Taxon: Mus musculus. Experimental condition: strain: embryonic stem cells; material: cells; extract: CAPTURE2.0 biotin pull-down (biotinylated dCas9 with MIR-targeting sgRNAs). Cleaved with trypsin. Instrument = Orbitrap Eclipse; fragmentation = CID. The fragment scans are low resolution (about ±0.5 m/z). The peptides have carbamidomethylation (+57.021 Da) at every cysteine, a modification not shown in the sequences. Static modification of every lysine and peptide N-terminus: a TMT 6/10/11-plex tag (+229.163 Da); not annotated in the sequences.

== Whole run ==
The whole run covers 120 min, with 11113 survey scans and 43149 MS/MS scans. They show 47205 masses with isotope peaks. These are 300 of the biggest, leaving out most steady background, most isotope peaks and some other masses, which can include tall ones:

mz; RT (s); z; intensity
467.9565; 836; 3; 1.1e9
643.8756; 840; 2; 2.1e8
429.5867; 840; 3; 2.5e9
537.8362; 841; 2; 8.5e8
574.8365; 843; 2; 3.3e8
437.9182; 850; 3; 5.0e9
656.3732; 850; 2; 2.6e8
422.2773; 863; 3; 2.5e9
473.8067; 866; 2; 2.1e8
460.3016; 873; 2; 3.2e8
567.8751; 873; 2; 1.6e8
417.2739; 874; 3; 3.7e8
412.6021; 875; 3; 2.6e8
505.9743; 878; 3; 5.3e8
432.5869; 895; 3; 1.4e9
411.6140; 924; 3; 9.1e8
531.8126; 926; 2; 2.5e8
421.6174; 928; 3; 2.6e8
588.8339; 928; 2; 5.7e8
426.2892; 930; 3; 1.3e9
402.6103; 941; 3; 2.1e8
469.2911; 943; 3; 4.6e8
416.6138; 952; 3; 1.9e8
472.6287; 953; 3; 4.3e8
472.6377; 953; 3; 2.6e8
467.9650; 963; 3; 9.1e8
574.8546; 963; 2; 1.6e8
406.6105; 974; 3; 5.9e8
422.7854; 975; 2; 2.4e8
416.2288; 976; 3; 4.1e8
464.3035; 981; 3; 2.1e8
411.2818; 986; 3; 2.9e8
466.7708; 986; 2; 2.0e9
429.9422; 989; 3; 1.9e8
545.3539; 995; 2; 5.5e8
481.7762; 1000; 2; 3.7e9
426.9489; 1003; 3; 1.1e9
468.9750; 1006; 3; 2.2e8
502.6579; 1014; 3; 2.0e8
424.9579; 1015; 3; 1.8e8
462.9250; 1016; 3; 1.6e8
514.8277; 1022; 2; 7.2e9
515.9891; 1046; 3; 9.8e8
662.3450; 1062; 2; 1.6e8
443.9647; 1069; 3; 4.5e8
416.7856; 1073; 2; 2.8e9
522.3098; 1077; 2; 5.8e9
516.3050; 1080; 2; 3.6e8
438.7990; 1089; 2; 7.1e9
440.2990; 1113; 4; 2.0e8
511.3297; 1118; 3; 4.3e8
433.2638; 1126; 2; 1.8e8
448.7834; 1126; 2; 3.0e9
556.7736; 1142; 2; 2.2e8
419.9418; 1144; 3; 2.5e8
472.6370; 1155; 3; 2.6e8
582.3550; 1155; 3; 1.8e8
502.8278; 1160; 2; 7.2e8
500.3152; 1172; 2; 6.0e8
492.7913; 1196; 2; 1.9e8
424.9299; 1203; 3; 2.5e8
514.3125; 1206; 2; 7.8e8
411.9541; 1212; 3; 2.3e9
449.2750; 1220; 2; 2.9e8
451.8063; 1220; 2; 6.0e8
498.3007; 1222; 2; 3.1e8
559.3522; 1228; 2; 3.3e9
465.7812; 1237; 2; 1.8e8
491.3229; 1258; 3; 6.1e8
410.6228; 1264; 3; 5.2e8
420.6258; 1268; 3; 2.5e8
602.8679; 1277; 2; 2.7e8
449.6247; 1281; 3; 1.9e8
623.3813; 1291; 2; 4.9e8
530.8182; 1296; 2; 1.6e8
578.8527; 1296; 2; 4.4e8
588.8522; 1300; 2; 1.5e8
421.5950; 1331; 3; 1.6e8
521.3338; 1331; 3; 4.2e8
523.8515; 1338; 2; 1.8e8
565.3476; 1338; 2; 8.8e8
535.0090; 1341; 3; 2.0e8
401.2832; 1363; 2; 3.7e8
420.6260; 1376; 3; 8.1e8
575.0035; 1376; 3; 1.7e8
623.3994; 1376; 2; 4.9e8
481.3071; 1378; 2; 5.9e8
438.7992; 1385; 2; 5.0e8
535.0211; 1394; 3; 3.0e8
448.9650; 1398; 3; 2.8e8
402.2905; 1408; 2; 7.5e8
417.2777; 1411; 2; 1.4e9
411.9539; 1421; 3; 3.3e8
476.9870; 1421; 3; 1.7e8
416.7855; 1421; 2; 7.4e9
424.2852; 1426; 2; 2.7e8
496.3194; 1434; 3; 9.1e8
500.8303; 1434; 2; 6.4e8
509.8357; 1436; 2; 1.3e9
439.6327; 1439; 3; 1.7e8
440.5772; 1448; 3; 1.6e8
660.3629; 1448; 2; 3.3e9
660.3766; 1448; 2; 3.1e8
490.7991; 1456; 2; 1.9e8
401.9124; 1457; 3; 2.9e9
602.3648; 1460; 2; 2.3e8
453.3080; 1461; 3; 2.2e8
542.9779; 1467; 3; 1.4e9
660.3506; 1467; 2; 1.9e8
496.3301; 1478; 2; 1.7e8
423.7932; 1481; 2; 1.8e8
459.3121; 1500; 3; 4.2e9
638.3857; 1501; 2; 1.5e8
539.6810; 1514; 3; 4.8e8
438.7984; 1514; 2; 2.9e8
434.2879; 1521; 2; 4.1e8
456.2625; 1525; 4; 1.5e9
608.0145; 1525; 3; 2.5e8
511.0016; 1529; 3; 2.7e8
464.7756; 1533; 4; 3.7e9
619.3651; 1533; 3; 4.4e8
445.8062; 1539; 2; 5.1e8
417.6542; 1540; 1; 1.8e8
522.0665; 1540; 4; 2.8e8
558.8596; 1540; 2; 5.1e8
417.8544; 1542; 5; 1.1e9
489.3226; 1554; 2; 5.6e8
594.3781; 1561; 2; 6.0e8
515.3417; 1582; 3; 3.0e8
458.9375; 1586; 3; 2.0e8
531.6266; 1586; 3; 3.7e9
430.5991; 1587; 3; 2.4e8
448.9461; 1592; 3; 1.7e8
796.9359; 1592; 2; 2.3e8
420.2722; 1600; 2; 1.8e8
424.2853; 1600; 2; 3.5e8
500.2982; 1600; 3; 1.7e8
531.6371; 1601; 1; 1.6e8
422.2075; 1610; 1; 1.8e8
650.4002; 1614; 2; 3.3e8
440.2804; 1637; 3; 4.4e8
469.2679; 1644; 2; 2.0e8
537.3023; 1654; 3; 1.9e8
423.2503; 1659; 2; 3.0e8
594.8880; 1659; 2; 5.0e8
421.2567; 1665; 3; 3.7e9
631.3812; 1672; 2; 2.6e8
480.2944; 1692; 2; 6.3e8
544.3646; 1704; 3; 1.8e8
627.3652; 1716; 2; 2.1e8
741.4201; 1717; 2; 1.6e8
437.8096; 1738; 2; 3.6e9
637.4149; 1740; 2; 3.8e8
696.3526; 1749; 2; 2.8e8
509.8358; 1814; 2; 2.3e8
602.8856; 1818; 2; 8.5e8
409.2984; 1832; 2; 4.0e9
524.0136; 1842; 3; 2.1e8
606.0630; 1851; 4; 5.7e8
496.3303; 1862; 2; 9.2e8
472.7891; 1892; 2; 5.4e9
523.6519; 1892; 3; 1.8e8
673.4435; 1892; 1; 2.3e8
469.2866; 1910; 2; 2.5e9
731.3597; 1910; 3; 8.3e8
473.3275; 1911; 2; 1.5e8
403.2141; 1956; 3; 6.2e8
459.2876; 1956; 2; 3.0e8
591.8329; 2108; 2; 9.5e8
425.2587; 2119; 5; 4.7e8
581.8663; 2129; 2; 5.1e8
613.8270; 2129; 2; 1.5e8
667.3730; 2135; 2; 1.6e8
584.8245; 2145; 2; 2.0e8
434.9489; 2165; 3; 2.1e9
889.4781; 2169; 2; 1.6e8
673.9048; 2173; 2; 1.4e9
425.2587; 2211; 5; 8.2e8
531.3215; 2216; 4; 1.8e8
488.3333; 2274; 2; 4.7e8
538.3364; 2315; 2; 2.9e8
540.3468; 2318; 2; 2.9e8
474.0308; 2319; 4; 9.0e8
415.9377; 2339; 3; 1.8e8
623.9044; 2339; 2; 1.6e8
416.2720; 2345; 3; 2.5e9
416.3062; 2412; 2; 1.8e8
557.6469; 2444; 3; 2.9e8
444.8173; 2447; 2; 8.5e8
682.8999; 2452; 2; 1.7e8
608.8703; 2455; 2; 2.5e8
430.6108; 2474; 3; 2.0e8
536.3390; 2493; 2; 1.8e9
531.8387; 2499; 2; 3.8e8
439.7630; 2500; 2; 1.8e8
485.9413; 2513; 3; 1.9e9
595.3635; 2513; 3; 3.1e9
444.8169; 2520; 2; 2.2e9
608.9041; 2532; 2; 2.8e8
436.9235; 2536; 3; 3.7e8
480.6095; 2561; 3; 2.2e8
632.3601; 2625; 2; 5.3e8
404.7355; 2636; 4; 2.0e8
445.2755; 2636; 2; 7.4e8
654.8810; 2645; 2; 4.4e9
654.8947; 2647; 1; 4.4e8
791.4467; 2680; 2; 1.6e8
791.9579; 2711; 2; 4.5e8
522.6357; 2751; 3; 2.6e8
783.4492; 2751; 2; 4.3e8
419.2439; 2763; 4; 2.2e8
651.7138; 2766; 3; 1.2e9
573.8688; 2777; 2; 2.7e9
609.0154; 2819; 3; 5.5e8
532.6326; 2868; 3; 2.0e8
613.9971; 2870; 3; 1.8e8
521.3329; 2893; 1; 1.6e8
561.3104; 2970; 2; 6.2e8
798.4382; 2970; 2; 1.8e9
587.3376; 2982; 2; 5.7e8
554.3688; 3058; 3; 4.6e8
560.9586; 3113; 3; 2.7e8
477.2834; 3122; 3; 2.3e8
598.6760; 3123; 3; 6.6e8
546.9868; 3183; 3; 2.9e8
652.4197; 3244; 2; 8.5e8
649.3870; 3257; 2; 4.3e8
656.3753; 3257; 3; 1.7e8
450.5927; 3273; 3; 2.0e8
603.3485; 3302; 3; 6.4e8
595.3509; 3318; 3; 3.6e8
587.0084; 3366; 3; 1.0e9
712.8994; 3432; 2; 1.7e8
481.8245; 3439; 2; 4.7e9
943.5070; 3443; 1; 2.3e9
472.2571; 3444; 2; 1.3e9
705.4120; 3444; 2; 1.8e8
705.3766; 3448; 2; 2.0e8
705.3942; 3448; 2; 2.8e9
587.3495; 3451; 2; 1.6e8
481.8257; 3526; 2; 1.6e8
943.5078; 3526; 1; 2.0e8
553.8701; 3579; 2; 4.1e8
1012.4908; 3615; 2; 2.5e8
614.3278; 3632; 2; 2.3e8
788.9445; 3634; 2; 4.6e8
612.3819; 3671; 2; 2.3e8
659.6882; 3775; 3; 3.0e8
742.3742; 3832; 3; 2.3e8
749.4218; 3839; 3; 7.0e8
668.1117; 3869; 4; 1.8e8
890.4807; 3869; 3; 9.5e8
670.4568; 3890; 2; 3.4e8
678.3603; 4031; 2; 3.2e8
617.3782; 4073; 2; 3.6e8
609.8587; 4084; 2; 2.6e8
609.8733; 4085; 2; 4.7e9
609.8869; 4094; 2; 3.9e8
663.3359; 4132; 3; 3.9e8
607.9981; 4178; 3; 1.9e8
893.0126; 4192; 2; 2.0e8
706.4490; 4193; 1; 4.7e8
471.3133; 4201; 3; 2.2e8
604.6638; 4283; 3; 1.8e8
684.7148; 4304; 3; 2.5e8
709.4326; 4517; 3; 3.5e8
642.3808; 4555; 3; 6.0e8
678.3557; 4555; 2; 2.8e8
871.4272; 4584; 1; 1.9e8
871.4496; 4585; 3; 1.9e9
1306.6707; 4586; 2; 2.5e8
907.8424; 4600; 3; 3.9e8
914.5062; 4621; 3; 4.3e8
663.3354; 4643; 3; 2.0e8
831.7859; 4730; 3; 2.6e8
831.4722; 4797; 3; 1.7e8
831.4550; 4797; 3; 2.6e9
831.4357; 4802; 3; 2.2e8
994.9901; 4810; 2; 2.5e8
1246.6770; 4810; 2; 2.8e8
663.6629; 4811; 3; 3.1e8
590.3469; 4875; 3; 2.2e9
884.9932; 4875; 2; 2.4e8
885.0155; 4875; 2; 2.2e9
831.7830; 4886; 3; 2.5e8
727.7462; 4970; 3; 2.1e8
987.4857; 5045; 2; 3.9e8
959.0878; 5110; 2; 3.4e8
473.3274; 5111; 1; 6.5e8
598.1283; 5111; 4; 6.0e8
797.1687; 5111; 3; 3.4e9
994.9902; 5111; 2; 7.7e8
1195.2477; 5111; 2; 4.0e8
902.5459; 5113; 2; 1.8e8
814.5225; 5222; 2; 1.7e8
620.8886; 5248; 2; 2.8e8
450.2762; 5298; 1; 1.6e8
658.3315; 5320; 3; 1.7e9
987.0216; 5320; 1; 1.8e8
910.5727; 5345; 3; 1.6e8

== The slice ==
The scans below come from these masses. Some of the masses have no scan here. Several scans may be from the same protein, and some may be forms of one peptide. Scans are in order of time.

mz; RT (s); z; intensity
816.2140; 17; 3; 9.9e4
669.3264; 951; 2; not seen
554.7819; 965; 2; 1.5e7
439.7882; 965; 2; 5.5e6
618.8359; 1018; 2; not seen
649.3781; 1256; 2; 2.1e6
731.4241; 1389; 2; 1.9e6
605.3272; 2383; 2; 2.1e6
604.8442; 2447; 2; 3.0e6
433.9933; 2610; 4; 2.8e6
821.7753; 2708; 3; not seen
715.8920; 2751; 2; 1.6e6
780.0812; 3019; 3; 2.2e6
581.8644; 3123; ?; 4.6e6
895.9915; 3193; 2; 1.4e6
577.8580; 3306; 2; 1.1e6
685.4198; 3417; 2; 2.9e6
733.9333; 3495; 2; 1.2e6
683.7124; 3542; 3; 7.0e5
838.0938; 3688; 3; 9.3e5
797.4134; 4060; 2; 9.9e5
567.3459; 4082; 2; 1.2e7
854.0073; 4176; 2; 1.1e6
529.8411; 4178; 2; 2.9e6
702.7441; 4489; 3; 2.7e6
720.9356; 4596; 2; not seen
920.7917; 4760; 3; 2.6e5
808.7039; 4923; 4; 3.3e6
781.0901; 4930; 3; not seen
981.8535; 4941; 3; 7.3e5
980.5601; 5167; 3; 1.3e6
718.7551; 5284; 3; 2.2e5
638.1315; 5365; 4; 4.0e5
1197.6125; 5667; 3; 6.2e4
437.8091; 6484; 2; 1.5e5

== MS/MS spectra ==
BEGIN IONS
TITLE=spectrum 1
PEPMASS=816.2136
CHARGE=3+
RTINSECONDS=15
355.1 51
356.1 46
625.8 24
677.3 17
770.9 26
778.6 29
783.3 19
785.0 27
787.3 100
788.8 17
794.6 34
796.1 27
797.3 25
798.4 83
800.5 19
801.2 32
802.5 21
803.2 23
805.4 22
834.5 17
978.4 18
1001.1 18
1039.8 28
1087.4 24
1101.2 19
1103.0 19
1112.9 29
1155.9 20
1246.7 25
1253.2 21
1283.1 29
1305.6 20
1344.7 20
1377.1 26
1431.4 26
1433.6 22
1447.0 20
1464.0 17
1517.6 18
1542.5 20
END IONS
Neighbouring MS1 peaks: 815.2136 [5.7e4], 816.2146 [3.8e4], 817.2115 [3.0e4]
First choice: unassigned

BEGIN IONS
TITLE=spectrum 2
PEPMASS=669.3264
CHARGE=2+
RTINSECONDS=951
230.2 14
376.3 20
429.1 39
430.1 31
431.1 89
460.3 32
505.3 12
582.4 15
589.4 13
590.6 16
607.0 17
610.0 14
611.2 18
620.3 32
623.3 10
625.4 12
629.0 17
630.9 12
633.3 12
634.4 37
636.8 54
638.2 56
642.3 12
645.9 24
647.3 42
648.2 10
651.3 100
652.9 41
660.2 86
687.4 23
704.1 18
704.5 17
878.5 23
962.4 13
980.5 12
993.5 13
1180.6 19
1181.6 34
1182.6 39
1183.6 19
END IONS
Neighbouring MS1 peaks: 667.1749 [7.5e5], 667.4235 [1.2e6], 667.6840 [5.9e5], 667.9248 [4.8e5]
First choice: DDEDEEK (confident)
Ion assignments: 376.3: y1; 460.3: b2; 505.3: y2; 589.4: b3; 634.4: y3; 660.2: precursor-H2O(2+); 878.5: y5; 962.4: b6; 993.5: y6

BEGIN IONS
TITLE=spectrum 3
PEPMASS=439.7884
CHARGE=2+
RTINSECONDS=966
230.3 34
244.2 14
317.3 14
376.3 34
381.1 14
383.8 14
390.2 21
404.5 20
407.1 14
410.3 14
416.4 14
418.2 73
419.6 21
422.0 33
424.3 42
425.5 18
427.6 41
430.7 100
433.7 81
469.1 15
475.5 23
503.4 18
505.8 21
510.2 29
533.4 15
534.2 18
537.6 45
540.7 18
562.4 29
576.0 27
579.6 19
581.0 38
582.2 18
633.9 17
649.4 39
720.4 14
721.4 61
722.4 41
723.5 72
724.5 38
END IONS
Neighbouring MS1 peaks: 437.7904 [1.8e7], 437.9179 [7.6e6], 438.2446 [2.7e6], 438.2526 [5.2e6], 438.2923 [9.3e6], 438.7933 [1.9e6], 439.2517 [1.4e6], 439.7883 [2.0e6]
First choice: no confident match

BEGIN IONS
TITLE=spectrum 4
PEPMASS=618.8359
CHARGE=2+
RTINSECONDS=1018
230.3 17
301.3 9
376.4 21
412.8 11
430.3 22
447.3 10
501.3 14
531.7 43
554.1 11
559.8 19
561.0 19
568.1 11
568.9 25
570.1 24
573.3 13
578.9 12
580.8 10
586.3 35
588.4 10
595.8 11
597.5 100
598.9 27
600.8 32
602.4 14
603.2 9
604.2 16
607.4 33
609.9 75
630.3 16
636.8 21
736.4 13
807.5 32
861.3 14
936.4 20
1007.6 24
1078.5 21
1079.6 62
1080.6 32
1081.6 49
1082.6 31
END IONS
First choice: AEAECAK (confident)
Ion assignments: 301.3: b1; 376.4: y1; 430.3: b2; 447.3: y2; 501.3: b3; 602.4: a4; 607.4: y3; 609.9: precursor-H2O(2+); 630.3: b4; 736.4: y4; 807.5: y5; 861.3: b6; 936.4: y6

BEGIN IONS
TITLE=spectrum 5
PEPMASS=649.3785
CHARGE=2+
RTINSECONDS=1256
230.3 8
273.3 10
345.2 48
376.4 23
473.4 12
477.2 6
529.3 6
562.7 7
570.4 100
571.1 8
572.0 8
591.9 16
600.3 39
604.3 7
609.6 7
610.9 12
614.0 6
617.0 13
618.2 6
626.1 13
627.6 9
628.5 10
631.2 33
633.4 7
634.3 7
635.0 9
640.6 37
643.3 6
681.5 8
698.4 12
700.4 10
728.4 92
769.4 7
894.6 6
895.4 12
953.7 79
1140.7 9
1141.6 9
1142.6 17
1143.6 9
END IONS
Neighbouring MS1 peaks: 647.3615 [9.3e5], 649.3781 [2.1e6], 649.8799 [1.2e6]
First choice: DPSAQPPK (confident)
Ion assignments: 345.2: b1; 376.4: y1; 473.4: y2; 477.2: y7(2+); 529.3: b3; 570.4: y3; 600.3: b4; 640.6: precursor-H2O(2+); 681.5: y4-NH3; 698.4: y4; 728.4: b5; 769.4: y5; 894.6: a7; 953.7: y7

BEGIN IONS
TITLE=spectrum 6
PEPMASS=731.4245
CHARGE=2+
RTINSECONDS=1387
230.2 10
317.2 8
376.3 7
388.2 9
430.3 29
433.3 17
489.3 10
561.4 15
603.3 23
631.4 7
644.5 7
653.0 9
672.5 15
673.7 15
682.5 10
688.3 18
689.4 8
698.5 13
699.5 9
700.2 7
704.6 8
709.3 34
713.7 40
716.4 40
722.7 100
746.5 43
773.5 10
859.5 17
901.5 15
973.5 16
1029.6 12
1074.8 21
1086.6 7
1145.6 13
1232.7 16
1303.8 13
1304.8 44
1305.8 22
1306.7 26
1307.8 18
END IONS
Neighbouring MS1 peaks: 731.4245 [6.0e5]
First choice: SATNLGQQGK (confident)
Ion assignments: 317.2: b1; 376.3: y1; 388.2: b2; 430.3: y6(2+); 433.3: y2; 489.3: b3; 561.4: y3; 603.3: b4; 689.4: y4; 716.4: b5; 722.7: precursor-H2O(2+); 746.5: y5; 773.5: b6; 859.5: y6; 901.5: b7; 973.5: y7; 1029.6: b8; 1074.8: y8; 1086.6: b9; 1145.6: y9

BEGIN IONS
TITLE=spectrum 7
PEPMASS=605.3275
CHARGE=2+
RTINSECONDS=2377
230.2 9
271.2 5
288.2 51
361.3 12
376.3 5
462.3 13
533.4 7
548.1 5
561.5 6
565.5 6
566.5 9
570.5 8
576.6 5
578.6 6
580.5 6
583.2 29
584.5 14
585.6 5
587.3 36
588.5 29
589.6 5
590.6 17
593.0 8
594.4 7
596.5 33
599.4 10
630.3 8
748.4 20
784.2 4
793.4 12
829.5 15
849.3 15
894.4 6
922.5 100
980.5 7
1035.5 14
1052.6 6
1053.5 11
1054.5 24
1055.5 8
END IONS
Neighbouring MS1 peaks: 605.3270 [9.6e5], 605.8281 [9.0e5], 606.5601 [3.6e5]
First choice: MTPAYEIR (fairly confident)
Ion assignments: 271.2: y2-NH3; 288.2: y2; 361.3: b1; 462.3: b2; 596.5: precursor-H2O(2+); 630.3: b4; 748.4: y6; 793.4: b5; 849.3: y7; 894.4: a6; 922.5: b6; 1035.5: b7

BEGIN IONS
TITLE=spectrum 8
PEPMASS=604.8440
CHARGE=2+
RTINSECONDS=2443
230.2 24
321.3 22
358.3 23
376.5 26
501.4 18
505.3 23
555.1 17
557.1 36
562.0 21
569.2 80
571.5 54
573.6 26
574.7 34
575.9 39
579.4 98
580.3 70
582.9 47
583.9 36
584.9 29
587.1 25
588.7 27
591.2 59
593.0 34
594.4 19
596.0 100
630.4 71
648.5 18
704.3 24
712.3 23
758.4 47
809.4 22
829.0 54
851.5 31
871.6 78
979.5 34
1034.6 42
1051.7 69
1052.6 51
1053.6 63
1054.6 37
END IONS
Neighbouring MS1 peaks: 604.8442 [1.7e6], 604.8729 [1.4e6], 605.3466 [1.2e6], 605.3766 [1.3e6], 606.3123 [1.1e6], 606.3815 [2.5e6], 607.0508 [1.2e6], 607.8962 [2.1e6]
First choice: GLTEAGLYR (confident)
Ion assignments: 501.4: b3; 579.4: y5; 596.0: precursor-H2O(2+); 630.4: b4; 758.4: b6; 809.4: y7; 871.6: b7; 1034.6: b8

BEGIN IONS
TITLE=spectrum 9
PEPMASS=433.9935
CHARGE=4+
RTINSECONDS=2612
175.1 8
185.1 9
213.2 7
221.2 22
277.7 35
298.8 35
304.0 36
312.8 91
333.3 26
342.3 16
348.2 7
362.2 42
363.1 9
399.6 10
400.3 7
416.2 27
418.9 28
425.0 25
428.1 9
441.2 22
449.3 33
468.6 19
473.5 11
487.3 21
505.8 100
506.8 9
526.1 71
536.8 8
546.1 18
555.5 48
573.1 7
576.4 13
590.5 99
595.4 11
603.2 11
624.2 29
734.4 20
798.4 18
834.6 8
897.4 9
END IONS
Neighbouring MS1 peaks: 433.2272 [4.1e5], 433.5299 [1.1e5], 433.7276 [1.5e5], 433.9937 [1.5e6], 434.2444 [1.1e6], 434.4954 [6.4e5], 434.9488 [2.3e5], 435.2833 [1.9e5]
First choice: GISHVIVDEIHER (confident)
Ion assignments: 175.1: y1; 221.2: y3(2+); 277.7: y4(2+); 304.0: y2; 312.8: b4(2+); 342.3: y5(2+); 362.2: b5(2+); 399.6: y6(2+); 400.3: b2; 418.9: b6(2+); 441.2: y3; 449.3: y7(2+); 468.6: b7(2+); 487.3: b3; 505.8: y8(2+); 526.1: b8(2+); 555.5: y9(2+); 590.5: b9(2+); 624.2: y10(2+) or b4; 798.4: y6; 897.4: y7

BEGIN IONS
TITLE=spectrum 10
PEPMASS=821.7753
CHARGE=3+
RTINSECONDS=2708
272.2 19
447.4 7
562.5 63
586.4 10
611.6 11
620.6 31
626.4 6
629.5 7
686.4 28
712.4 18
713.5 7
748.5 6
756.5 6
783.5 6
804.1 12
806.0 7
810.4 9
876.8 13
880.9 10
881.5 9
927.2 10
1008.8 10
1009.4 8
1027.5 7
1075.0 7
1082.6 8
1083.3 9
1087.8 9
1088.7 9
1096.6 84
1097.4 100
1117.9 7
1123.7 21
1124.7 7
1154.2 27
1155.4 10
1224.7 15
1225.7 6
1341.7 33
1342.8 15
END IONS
First choice: SGPLQPVNSDSALNSRPLEPR (tentative)
Ion assignments: 272.2: y2; 611.6: y5 or y11-H2O(2+); 620.6: y11(2+); 712.4: b5; 713.5: b5 isotope; 748.5: b13(2+); 876.8: y16(2+); 927.2: b16(2+); 1087.8: b19-H2O(2+); 1096.6: b19(2+); 1224.7: b10; 1225.7: b10 isotope

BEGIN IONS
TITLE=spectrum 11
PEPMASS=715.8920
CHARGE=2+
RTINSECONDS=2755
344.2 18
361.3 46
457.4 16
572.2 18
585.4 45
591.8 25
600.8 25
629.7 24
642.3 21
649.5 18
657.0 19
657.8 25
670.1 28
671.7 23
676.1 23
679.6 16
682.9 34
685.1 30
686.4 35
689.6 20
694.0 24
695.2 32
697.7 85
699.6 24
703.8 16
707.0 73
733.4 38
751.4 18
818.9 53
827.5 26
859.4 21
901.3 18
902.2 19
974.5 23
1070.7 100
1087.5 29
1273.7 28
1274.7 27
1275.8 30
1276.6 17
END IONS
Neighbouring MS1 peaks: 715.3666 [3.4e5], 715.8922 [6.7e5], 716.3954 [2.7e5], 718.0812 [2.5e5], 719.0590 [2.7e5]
First choice: NLQELQDSVR (confident)
Ion assignments: 344.2: b1; 361.3: y3; 457.4: b2; 585.4: b3; 686.4: a4; 707.0: precursor-H2O(2+); 827.5: b5; 974.5: y8; 1070.7: b7; 1087.5: y9

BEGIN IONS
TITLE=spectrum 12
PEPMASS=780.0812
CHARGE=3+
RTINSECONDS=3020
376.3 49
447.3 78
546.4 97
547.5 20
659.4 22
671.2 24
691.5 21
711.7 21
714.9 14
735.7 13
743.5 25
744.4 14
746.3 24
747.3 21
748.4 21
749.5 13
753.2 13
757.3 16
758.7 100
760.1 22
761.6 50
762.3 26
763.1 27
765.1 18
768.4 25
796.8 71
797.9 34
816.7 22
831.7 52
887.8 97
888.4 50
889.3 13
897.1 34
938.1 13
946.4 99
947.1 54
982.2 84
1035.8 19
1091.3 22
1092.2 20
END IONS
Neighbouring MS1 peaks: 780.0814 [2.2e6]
First choice: TCSIGSTVDQANESIVAK (fairly confident)
Ion assignments: 376.3: y1; 447.3: y2; 546.4: y3; 547.5: y3 isotope; 659.4: y4; 743.5: y12-H2O(2+); 796.8: b13(2+); 897.1: b15(2+); 946.4: b16(2+); 982.2: b17(2+)

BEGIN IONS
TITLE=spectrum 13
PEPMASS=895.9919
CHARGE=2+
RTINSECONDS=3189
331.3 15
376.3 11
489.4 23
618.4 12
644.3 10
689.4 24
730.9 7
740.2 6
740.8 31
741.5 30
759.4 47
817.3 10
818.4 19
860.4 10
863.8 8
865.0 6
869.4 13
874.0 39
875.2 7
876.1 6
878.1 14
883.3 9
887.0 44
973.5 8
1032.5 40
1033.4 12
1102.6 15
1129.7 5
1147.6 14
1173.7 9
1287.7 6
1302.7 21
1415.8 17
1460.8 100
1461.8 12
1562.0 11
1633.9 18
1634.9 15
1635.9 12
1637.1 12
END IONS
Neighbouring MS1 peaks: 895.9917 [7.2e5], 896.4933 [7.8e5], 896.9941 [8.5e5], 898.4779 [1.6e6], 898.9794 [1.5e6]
First choice: TPSEDTIEAELK (confident)
Ion assignments: 331.3: b1; 376.3: y1; 489.4: y2; 618.4: y3; 644.3: b4; 689.4: y4; 730.9: y11(2+); 759.4: b5; 818.4: y5; 860.4: b6; 887.0: precursor-H2O(2+); 973.5: b7; 1032.5: y7; 1033.4: y7 isotope; 1102.6: b8; 1129.7: y8-H2O; 1147.6: y8; 1173.7: b9; 1302.7: b10; 1415.8: b11; 1460.8: y11; 1461.8: y11 isotope

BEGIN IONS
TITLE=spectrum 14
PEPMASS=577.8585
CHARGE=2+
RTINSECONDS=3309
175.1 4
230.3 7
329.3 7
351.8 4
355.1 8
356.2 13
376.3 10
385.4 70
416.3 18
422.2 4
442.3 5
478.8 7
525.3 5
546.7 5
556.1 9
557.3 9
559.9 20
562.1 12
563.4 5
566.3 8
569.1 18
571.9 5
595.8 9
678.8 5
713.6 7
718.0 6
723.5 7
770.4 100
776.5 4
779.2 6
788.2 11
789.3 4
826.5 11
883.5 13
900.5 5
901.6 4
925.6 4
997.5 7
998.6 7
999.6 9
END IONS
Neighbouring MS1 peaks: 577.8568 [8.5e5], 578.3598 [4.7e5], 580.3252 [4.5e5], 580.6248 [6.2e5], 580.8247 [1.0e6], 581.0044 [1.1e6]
First choice: VLNVDIPR (confident)
Ion assignments: 175.1: y1; 329.3: b1; 385.4: y3; 442.3: b2; 569.1: precursor-H2O(2+); 713.6: y6; 770.4: b5; 826.5: y7; 883.5: b6

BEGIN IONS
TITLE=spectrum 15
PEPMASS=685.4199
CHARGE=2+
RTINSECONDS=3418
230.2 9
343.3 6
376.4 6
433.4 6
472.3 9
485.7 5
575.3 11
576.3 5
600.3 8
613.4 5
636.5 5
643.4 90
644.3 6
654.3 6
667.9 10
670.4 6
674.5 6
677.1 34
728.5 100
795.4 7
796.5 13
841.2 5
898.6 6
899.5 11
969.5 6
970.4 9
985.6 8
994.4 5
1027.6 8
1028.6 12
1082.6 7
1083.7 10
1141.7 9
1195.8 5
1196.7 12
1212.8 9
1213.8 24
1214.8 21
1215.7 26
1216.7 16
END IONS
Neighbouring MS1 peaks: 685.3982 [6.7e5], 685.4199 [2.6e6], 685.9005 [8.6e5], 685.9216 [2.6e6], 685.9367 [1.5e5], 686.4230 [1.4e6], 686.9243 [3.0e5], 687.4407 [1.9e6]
First choice: LEQQIQLIR (confident)
Ion assignments: 343.3: b1; 472.3: b2; 600.3: b3; 728.5: b4; 898.6: y7; 969.5: b6; 1027.6: y8; 1082.6: b7; 1195.8: b8

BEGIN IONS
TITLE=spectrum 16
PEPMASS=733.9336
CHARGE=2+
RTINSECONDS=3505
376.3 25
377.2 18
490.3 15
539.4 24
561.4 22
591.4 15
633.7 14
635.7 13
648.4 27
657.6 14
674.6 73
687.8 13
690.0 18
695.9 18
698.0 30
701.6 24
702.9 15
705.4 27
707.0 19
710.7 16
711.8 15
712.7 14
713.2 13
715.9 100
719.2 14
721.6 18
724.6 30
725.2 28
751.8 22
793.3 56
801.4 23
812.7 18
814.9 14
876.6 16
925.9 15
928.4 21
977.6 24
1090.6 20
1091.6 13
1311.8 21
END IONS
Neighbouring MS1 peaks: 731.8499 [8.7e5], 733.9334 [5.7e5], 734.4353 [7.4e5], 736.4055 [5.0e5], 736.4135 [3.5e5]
First choice: FLTSDLGQK (confident)
Ion assignments: 376.3: y1; 377.2: b1; 490.3: b2; 561.4: y3; 591.4: b3; 674.6: y4; 725.2: precursor-H2O(2+); 793.3: b5; 876.6: y6; 977.6: y7; 1090.6: y8

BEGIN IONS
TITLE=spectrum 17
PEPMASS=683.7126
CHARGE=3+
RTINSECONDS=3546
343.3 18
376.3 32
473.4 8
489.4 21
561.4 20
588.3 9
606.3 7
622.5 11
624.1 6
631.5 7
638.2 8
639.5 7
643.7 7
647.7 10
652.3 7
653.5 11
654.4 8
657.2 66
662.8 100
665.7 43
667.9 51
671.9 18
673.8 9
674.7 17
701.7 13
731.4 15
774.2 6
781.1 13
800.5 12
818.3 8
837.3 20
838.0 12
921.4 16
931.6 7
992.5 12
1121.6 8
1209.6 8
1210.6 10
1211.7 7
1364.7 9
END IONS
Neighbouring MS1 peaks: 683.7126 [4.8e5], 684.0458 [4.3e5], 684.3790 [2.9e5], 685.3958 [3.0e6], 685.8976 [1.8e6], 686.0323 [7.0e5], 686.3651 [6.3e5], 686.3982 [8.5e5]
First choice: ELNSTFAEQDPVLK (confident)
Ion assignments: 343.3: y4(2+); 376.3: y1; 489.4: y2; 561.4: b8(2+); 588.3: y3; 638.2: y9(2+); 731.4: b11(2+); 774.2: b5; 781.1: b12(2+); 800.5: y5; 921.4: b6; 992.5: b7; 1121.6: b8; 1364.7: b10

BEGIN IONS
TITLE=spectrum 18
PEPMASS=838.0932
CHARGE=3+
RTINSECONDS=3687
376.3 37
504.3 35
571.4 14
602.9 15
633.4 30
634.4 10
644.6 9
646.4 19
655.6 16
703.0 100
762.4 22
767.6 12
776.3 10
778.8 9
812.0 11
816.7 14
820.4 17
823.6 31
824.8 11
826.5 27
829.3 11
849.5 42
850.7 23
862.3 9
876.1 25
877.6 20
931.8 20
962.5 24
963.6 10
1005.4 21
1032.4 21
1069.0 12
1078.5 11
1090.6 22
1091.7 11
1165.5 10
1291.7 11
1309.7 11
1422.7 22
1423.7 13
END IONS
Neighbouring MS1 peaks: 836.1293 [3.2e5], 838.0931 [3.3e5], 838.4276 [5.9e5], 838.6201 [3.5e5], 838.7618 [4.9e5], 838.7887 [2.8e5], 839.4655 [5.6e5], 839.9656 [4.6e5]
First choice: DILMCDTSGSIQLSEEQK (confident)
Ion assignments: 376.3: y1; 504.3: y2; 571.4: b3; 633.4: y3; 634.4: y3 isotope; 655.6: b10(2+); 703.0: b11-H2O(2+); 762.4: y4; 776.3: b12(2+); 823.6: b13-H2O(2+); 849.5: y5; 850.7: y5 isotope; 876.1: b14(2+); 962.5: y6; 963.6: y6 isotope; 1005.4: b16(2+); 1069.0: b17(2+); 1078.5: b7; 1090.6: y7; 1091.7: y7 isotope; 1165.5: b8; 1309.7: b10; 1422.7: b11; 1423.7: b11 isotope

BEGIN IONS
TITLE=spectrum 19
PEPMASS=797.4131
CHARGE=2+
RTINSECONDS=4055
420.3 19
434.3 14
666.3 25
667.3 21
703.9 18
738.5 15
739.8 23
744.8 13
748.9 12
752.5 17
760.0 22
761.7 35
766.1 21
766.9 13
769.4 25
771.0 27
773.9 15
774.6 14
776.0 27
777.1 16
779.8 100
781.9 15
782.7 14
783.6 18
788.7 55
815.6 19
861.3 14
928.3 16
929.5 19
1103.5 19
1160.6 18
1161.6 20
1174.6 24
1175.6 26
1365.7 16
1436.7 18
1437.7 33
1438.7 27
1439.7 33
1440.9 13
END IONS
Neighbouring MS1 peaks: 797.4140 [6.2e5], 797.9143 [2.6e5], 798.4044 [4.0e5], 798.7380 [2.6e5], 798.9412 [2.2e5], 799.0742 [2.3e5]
First choice: GFGPWSLAEASSR (fairly confident)
Ion assignments: 420.3: y4; 434.3: b2; 774.6: b5; 788.7: precursor-H2O(2+); 861.3: b6; 1103.5: y10; 1160.6: y11; 1174.6: b9

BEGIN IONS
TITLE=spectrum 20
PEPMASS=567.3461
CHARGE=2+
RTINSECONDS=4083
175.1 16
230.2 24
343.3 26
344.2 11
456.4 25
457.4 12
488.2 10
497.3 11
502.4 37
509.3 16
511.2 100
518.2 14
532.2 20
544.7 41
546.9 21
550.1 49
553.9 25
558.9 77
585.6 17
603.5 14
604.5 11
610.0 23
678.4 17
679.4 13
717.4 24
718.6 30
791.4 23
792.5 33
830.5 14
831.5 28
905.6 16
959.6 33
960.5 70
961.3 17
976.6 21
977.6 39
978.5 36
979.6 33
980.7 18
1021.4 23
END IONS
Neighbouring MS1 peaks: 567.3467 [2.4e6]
First choice: LIFNLER (confident)
Ion assignments: 175.1: y1; 343.3: b1; 456.4: b2; 603.5: b3; 678.4: y5; 717.4: b4; 791.4: y6; 830.5: b5; 959.6: b6

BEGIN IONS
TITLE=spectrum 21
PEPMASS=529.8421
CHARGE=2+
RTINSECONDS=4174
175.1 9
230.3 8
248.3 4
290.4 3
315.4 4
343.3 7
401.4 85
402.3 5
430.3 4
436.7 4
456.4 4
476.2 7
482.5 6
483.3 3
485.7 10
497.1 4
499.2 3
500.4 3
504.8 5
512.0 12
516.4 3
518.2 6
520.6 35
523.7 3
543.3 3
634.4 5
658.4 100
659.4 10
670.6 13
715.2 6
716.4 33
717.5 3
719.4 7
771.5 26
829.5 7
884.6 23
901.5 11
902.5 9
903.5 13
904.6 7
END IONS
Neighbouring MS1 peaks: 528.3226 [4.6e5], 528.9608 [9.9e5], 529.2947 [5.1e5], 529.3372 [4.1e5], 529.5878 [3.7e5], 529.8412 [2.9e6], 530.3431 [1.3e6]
First choice: ISLDLLR (confident)
Ion assignments: 175.1: y1; 343.3: b1; 401.4: y3; 430.3: b2; 499.2: y4-NH3; 516.4: y4; 520.6: precursor-H2O(2+); 543.3: b3; 658.4: b4; 659.4: b4 isotope; 716.4: y6; 717.5: y6 isotope; 771.5: b5; 884.6: b6

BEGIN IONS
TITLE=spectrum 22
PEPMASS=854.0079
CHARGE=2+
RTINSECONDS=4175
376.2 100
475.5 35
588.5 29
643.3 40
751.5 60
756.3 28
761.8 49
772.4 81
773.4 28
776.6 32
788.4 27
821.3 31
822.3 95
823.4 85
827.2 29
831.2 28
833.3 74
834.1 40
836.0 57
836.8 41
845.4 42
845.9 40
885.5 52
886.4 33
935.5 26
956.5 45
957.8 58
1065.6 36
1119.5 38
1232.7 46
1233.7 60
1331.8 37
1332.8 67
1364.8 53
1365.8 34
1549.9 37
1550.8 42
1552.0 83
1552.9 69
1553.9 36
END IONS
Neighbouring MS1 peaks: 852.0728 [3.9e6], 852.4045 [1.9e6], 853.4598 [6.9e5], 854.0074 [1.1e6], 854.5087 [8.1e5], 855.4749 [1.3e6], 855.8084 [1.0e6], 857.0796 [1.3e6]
First choice: IGNEEIAYLVK (confident)
Ion assignments: 376.2: y1; 475.5: y2; 588.5: y3; 643.3: b4; 751.5: y4; 772.4: b5; 773.4: b5 isotope; 845.4: precursor-H2O(2+); 885.5: b6; 886.4: b6 isotope; 935.5: y6; 956.5: b7; 1119.5: b8; 1232.7: b9; 1331.8: b10; 1364.8: y10; 1365.8: y10 isotope

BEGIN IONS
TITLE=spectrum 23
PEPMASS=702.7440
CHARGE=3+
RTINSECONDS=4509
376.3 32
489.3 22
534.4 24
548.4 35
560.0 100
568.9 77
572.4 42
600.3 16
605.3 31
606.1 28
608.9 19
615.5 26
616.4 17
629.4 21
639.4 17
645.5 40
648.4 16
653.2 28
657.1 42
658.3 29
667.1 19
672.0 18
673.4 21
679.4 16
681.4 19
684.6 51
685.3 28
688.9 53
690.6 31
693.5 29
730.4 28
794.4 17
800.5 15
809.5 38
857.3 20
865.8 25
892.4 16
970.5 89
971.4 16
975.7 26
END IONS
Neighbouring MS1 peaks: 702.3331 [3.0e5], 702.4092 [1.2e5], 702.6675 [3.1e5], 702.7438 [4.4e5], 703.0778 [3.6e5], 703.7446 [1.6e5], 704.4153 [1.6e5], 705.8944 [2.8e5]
First choice: CPLPCIPPLVGTPVK (confident)
Ion assignments: 376.3: y1; 534.4: b7(2+); 568.9: y9(2+); 572.4: y3; 600.3: b3; 639.4: b9(2+); 673.4: y4; 679.4: b4-H2O; 688.9: b10(2+); 730.4: y5; 970.5: b6; 971.4: b6 isotope

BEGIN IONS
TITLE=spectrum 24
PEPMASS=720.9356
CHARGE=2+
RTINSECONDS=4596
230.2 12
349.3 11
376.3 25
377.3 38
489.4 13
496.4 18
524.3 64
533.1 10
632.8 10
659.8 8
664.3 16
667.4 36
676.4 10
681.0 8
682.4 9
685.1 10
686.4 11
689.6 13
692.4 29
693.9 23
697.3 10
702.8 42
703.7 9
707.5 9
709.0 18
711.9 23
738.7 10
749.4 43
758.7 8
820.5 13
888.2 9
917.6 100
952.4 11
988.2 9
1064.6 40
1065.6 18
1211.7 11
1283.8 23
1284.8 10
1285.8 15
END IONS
First choice: FFPAPYLK (confident)
Ion assignments: 349.3: a1; 376.3: y1; 377.3: b1; 489.4: y2; 496.4: a2; 524.3: b2; 533.1: y7(2+); 692.4: b4; 711.9: precursor-H2O(2+); 749.4: y4; 820.5: y5; 917.6: y6; 952.4: b6; 1064.6: y7; 1065.6: b7

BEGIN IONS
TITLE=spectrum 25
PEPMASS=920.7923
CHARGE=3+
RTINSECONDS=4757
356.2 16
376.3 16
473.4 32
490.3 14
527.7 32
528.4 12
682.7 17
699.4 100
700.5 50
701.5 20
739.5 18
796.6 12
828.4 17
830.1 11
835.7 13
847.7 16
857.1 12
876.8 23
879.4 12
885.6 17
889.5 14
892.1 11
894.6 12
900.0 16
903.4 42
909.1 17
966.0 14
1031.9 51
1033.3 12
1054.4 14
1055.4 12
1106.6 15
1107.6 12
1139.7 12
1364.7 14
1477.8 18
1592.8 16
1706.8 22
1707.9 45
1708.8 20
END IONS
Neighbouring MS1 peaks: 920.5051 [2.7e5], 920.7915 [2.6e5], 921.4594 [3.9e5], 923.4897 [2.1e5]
First choice: AWDIDYLQEIDDPEEPEPK (fairly confident)
Ion assignments: 376.3: y1; 473.4: y2; 527.7: y7(2+); 682.7: b9(2+); 699.4: y4 or y10(2+); 796.6: b11(2+); 966.0: y14(2+); 1031.9: b15(2+); 1054.4: y7; 1106.6: b7; 1107.6: b7 isotope; 1706.8: b12

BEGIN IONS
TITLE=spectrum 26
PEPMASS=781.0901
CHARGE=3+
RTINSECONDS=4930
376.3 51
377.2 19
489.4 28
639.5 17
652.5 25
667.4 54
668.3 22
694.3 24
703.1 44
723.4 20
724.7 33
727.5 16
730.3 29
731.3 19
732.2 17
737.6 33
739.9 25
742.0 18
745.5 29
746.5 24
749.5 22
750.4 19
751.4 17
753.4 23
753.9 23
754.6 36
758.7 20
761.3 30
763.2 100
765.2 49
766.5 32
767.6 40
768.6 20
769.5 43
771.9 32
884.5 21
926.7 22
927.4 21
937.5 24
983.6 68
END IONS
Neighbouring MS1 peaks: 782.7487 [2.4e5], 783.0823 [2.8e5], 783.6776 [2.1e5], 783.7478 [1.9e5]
First choice: QVQDAIGFNMAGLDYLK (fairly confident)
Ion assignments: 376.3: y1; 489.4: y2; 652.5: y3; 667.4: b10(2+); 703.1: b11(2+); 749.5: y4-H2O; 753.4: b5-H2O; 767.6: y4; 768.6: y4 isotope; 884.5: b6; 937.5: y6; 983.6: b16(2+)

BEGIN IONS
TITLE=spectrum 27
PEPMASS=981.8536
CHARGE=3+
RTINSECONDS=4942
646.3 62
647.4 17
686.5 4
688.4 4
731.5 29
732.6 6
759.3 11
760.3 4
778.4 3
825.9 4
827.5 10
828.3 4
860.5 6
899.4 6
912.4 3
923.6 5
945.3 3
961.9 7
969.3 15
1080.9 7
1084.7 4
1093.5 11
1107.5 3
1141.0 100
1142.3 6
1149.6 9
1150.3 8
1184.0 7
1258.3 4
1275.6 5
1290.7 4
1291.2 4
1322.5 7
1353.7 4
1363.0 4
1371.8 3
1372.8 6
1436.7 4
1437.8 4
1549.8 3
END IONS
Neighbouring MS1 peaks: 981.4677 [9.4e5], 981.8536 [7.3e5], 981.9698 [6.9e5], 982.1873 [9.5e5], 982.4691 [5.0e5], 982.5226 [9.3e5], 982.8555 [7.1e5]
First choice: TTVTVPSDGGPIEAVSTIETLPSWTR (tentative)
Ion assignments: 646.3: y5; 647.4: y5 isotope; 731.5: b5; 732.6: b5 isotope; 759.3: y6; 760.3: y6 isotope; 827.5: b15(2+); 860.5: y7; 969.3: b18-H2O(2+); 1093.5: b20(2+); 1141.0: b21-H2O(2+); 1149.6: b21(2+); 1290.7: y11; 1371.8: y12-H2O; 1372.8: y12-NH3

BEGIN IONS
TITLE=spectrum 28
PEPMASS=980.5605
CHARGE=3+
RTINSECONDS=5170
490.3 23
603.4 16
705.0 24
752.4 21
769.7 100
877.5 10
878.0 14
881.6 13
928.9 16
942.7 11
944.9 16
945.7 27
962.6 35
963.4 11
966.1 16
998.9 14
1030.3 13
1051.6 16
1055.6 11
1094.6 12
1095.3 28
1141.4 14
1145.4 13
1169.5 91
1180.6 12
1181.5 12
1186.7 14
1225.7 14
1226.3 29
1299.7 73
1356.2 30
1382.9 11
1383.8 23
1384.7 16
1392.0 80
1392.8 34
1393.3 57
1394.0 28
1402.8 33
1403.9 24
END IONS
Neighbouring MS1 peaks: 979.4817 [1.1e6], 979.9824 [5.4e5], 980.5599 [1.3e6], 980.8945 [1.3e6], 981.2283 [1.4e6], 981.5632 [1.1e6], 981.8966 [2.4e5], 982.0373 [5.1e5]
First choice: LFIGGLN(+0.98)TETNEKALEAVFGK (doubtful); alternatively LFIGGLNTETN(+0.98)EKALEAVFGK (doubtful)
These differ only in where the modification sits.
Ion assignments (top candidate): 490.3: b2; 603.4: b3; 945.7: b7; 1055.6: y15(2+); 1169.5: y18(2+); 1180.6: b18(2+); 1225.7: y19(2+); 1299.7: y20(2+); 1402.8: y9-H2O; 1403.9: y9-H2O isotope

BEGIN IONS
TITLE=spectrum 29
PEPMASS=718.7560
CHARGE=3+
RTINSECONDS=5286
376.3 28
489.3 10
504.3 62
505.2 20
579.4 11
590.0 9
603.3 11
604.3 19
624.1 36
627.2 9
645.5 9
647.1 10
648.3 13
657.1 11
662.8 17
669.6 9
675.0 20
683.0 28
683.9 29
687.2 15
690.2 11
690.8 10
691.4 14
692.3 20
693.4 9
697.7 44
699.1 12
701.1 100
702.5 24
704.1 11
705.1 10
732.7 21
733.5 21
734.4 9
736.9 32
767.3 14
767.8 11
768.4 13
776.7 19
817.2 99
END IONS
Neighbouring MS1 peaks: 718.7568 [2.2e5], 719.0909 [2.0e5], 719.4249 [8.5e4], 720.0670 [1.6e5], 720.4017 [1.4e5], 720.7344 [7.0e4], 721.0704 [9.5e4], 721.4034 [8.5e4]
First choice: LVGLESFSLAFASVQK (fairly confident)
Ion assignments: 376.3: y1; 504.3: y2; 505.2: y2 isotope; 603.3: y3; 624.1: b10(2+); 697.7: b11(2+); 776.7: b13(2+); 817.2: b14-H2O(2+)

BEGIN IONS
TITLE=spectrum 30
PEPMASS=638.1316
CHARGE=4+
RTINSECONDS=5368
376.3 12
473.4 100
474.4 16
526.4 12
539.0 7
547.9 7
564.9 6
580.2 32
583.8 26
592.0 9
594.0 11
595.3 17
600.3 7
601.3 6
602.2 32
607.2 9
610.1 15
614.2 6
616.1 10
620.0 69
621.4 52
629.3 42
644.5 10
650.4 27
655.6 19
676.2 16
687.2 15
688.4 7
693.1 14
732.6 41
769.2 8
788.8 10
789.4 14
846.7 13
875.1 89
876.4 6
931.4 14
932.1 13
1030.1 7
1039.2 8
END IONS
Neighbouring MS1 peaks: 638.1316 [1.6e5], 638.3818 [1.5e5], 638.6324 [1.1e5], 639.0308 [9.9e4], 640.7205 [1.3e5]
First choice: LQTTVHTLQVIIDGLSQPK (confident)
Ion assignments: 376.3: y1; 473.4: y2; 474.4: y2 isotope; 600.3: y9(2+); 676.2: b10(2+); 732.6: b11(2+); 789.4: b12(2+); 846.7: b13(2+); 875.1: b14(2+); 931.4: b15(2+); 1030.1: b17-H2O(2+); 1039.2: b17(2+)

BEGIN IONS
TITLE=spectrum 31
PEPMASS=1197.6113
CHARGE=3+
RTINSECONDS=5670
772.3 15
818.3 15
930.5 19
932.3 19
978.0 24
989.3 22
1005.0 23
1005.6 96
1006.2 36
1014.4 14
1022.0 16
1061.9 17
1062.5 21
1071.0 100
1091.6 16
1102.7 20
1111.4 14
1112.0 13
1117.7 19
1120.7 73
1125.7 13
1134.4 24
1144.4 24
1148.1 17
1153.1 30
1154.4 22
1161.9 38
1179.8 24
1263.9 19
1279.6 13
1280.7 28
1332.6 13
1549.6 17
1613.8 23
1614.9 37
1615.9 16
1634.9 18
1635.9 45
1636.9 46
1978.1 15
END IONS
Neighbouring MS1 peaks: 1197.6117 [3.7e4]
First choice: IGEGMLADFVSQASPMIPAIVVSCVNEIEQR as its M+1 isotope (tentative)
Ion assignments: 932.3: b16(2+); 978.0: y17(2+); 989.3: b17(2+); 1120.7: b20-H2O(2+) or y20(2+); 1134.4: y9; 1332.6: y11; 1613.8: y14; 1635.9: b14; 1636.9: b14 isotope

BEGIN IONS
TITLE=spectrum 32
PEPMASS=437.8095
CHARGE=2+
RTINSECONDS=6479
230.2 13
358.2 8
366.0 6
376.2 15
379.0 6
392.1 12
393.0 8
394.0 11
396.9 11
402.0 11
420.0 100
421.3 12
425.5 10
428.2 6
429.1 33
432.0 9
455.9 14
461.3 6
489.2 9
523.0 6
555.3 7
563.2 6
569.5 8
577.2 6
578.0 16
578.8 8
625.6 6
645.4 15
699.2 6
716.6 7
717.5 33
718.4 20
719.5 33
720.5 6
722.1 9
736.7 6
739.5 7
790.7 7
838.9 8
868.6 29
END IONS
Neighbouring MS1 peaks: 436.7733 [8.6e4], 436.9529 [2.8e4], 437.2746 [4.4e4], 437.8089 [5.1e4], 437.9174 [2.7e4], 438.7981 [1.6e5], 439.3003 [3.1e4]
First choice: not identified

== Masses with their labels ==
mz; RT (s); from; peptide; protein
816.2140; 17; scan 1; unassigned; -
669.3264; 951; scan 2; DDEDEEK; Wapl
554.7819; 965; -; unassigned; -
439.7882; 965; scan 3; unassigned; -
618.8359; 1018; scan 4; AEAECAK; Racgap1
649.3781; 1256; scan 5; DPSAQPPK; Zc3h18
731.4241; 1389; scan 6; SATNLGQQGK; Racgap1
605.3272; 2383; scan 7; MTPAYEIR; Dhx9
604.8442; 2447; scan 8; GLTEAGLYR; Racgap1
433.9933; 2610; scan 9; GISHVIVDEIHER; Dhx9
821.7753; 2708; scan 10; SGPLQPVNSDSALNSRPLEPR (uncertain); Racgap1, if the peptide is right
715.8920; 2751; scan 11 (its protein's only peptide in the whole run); NLQELQDSVR; Cep120 (rests on one peptide)
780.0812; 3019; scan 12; TCSIGSTVDQANESIVAK; Racgap1
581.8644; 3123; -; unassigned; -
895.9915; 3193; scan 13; TPSEDTIEAELK; Zfp809
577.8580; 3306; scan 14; VLNVDIPR; Srbd1
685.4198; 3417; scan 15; LEQQIQLIR; Racgap1
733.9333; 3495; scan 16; FLTSDLGQK; Utp20
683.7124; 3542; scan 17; ELNSTFAEQDPVLK; Utp20
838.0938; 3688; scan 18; DILMCDTSGSIQLSEEQK; Racgap1
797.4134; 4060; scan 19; GFGPWSLAEASSR; Zfp809
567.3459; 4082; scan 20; LIFNLER; Zfp809
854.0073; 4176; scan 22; IGNEEIAYLVK; Rfc4
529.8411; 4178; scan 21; ISLDLLR; Srbd1 (or a close relative)
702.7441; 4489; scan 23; CPLPCIPPLVGTPVK; Racgap1
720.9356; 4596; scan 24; FFPAPYLK; Racgap1
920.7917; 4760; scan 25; AWDIDYLQEIDDPEEPEPK; Wdr3
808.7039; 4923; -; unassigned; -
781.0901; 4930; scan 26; QVQDAIGFNMAGLDYLK; Wdr3
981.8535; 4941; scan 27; TTVTVPSDGGPIEAVSTIETLPSWTR (uncertain); Racgap1, if the peptide is right
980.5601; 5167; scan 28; LFIGGLN(+0.98)TETNEKALEAVFGK (only a guess); Rbmx (or a close relative), if the peptide is right
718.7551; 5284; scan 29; LVGLESFSLAFASVQK; Utp20
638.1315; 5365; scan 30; LQTTVHTLQVIIDGLSQPK; Srbd1
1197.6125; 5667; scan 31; IGEGMLADFVSQASPMIPAIVVSCVNEIEQR as its M+1 isotope (uncertain); Racgap1, if the peptide is right
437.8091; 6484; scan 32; unassigned; -

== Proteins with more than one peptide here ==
- Scans 4, 6, 8, 12, 15, 18, 23 and 24: 8 peptides of Rac GTPase-activating protein 1 (Racgap1, Q9WVM1). These scans cover residues 90-123, 202-219, 332-346, 378-386 and 611-628 of its 628 residues. Scans 10, 27 and 31 may belong here too.
- Scans 7 and 9: 2 peptides of ATP-dependent RNA helicase A (Dhx9, O70133). These scans cover residues 17-24 and 506-518 of its 1380 residues.
- Scans 13, 19 and 20: 3 peptides of Zinc finger protein 809 (Zfp809, G3X9G7). These scans cover residues 52-71 and 104-115 of its 402 residues.
- Scans 14, 21 and 30: 3 peptides of S1 RNA-binding domain-containing protein 1 (Srbd1, Q497V5). These scans cover residues 862-880, 964-971 and 974-980 of its 982 residues. 1 of the peptides could also come from a close relative.
- Scans 16, 17 and 29: 3 peptides of Small subunit processome component 20 homolog (Utp20, Q5XG71). These scans cover residues 2520-2528, 2680-2693 and 2706-2721 of its 2788 residues.
- Scans 25 and 26: 2 peptides of WD repeat-containing protein 3 (Wdr3, Q8BHB4). These scans cover residues 217-235 and 889-905 of its 942 residues.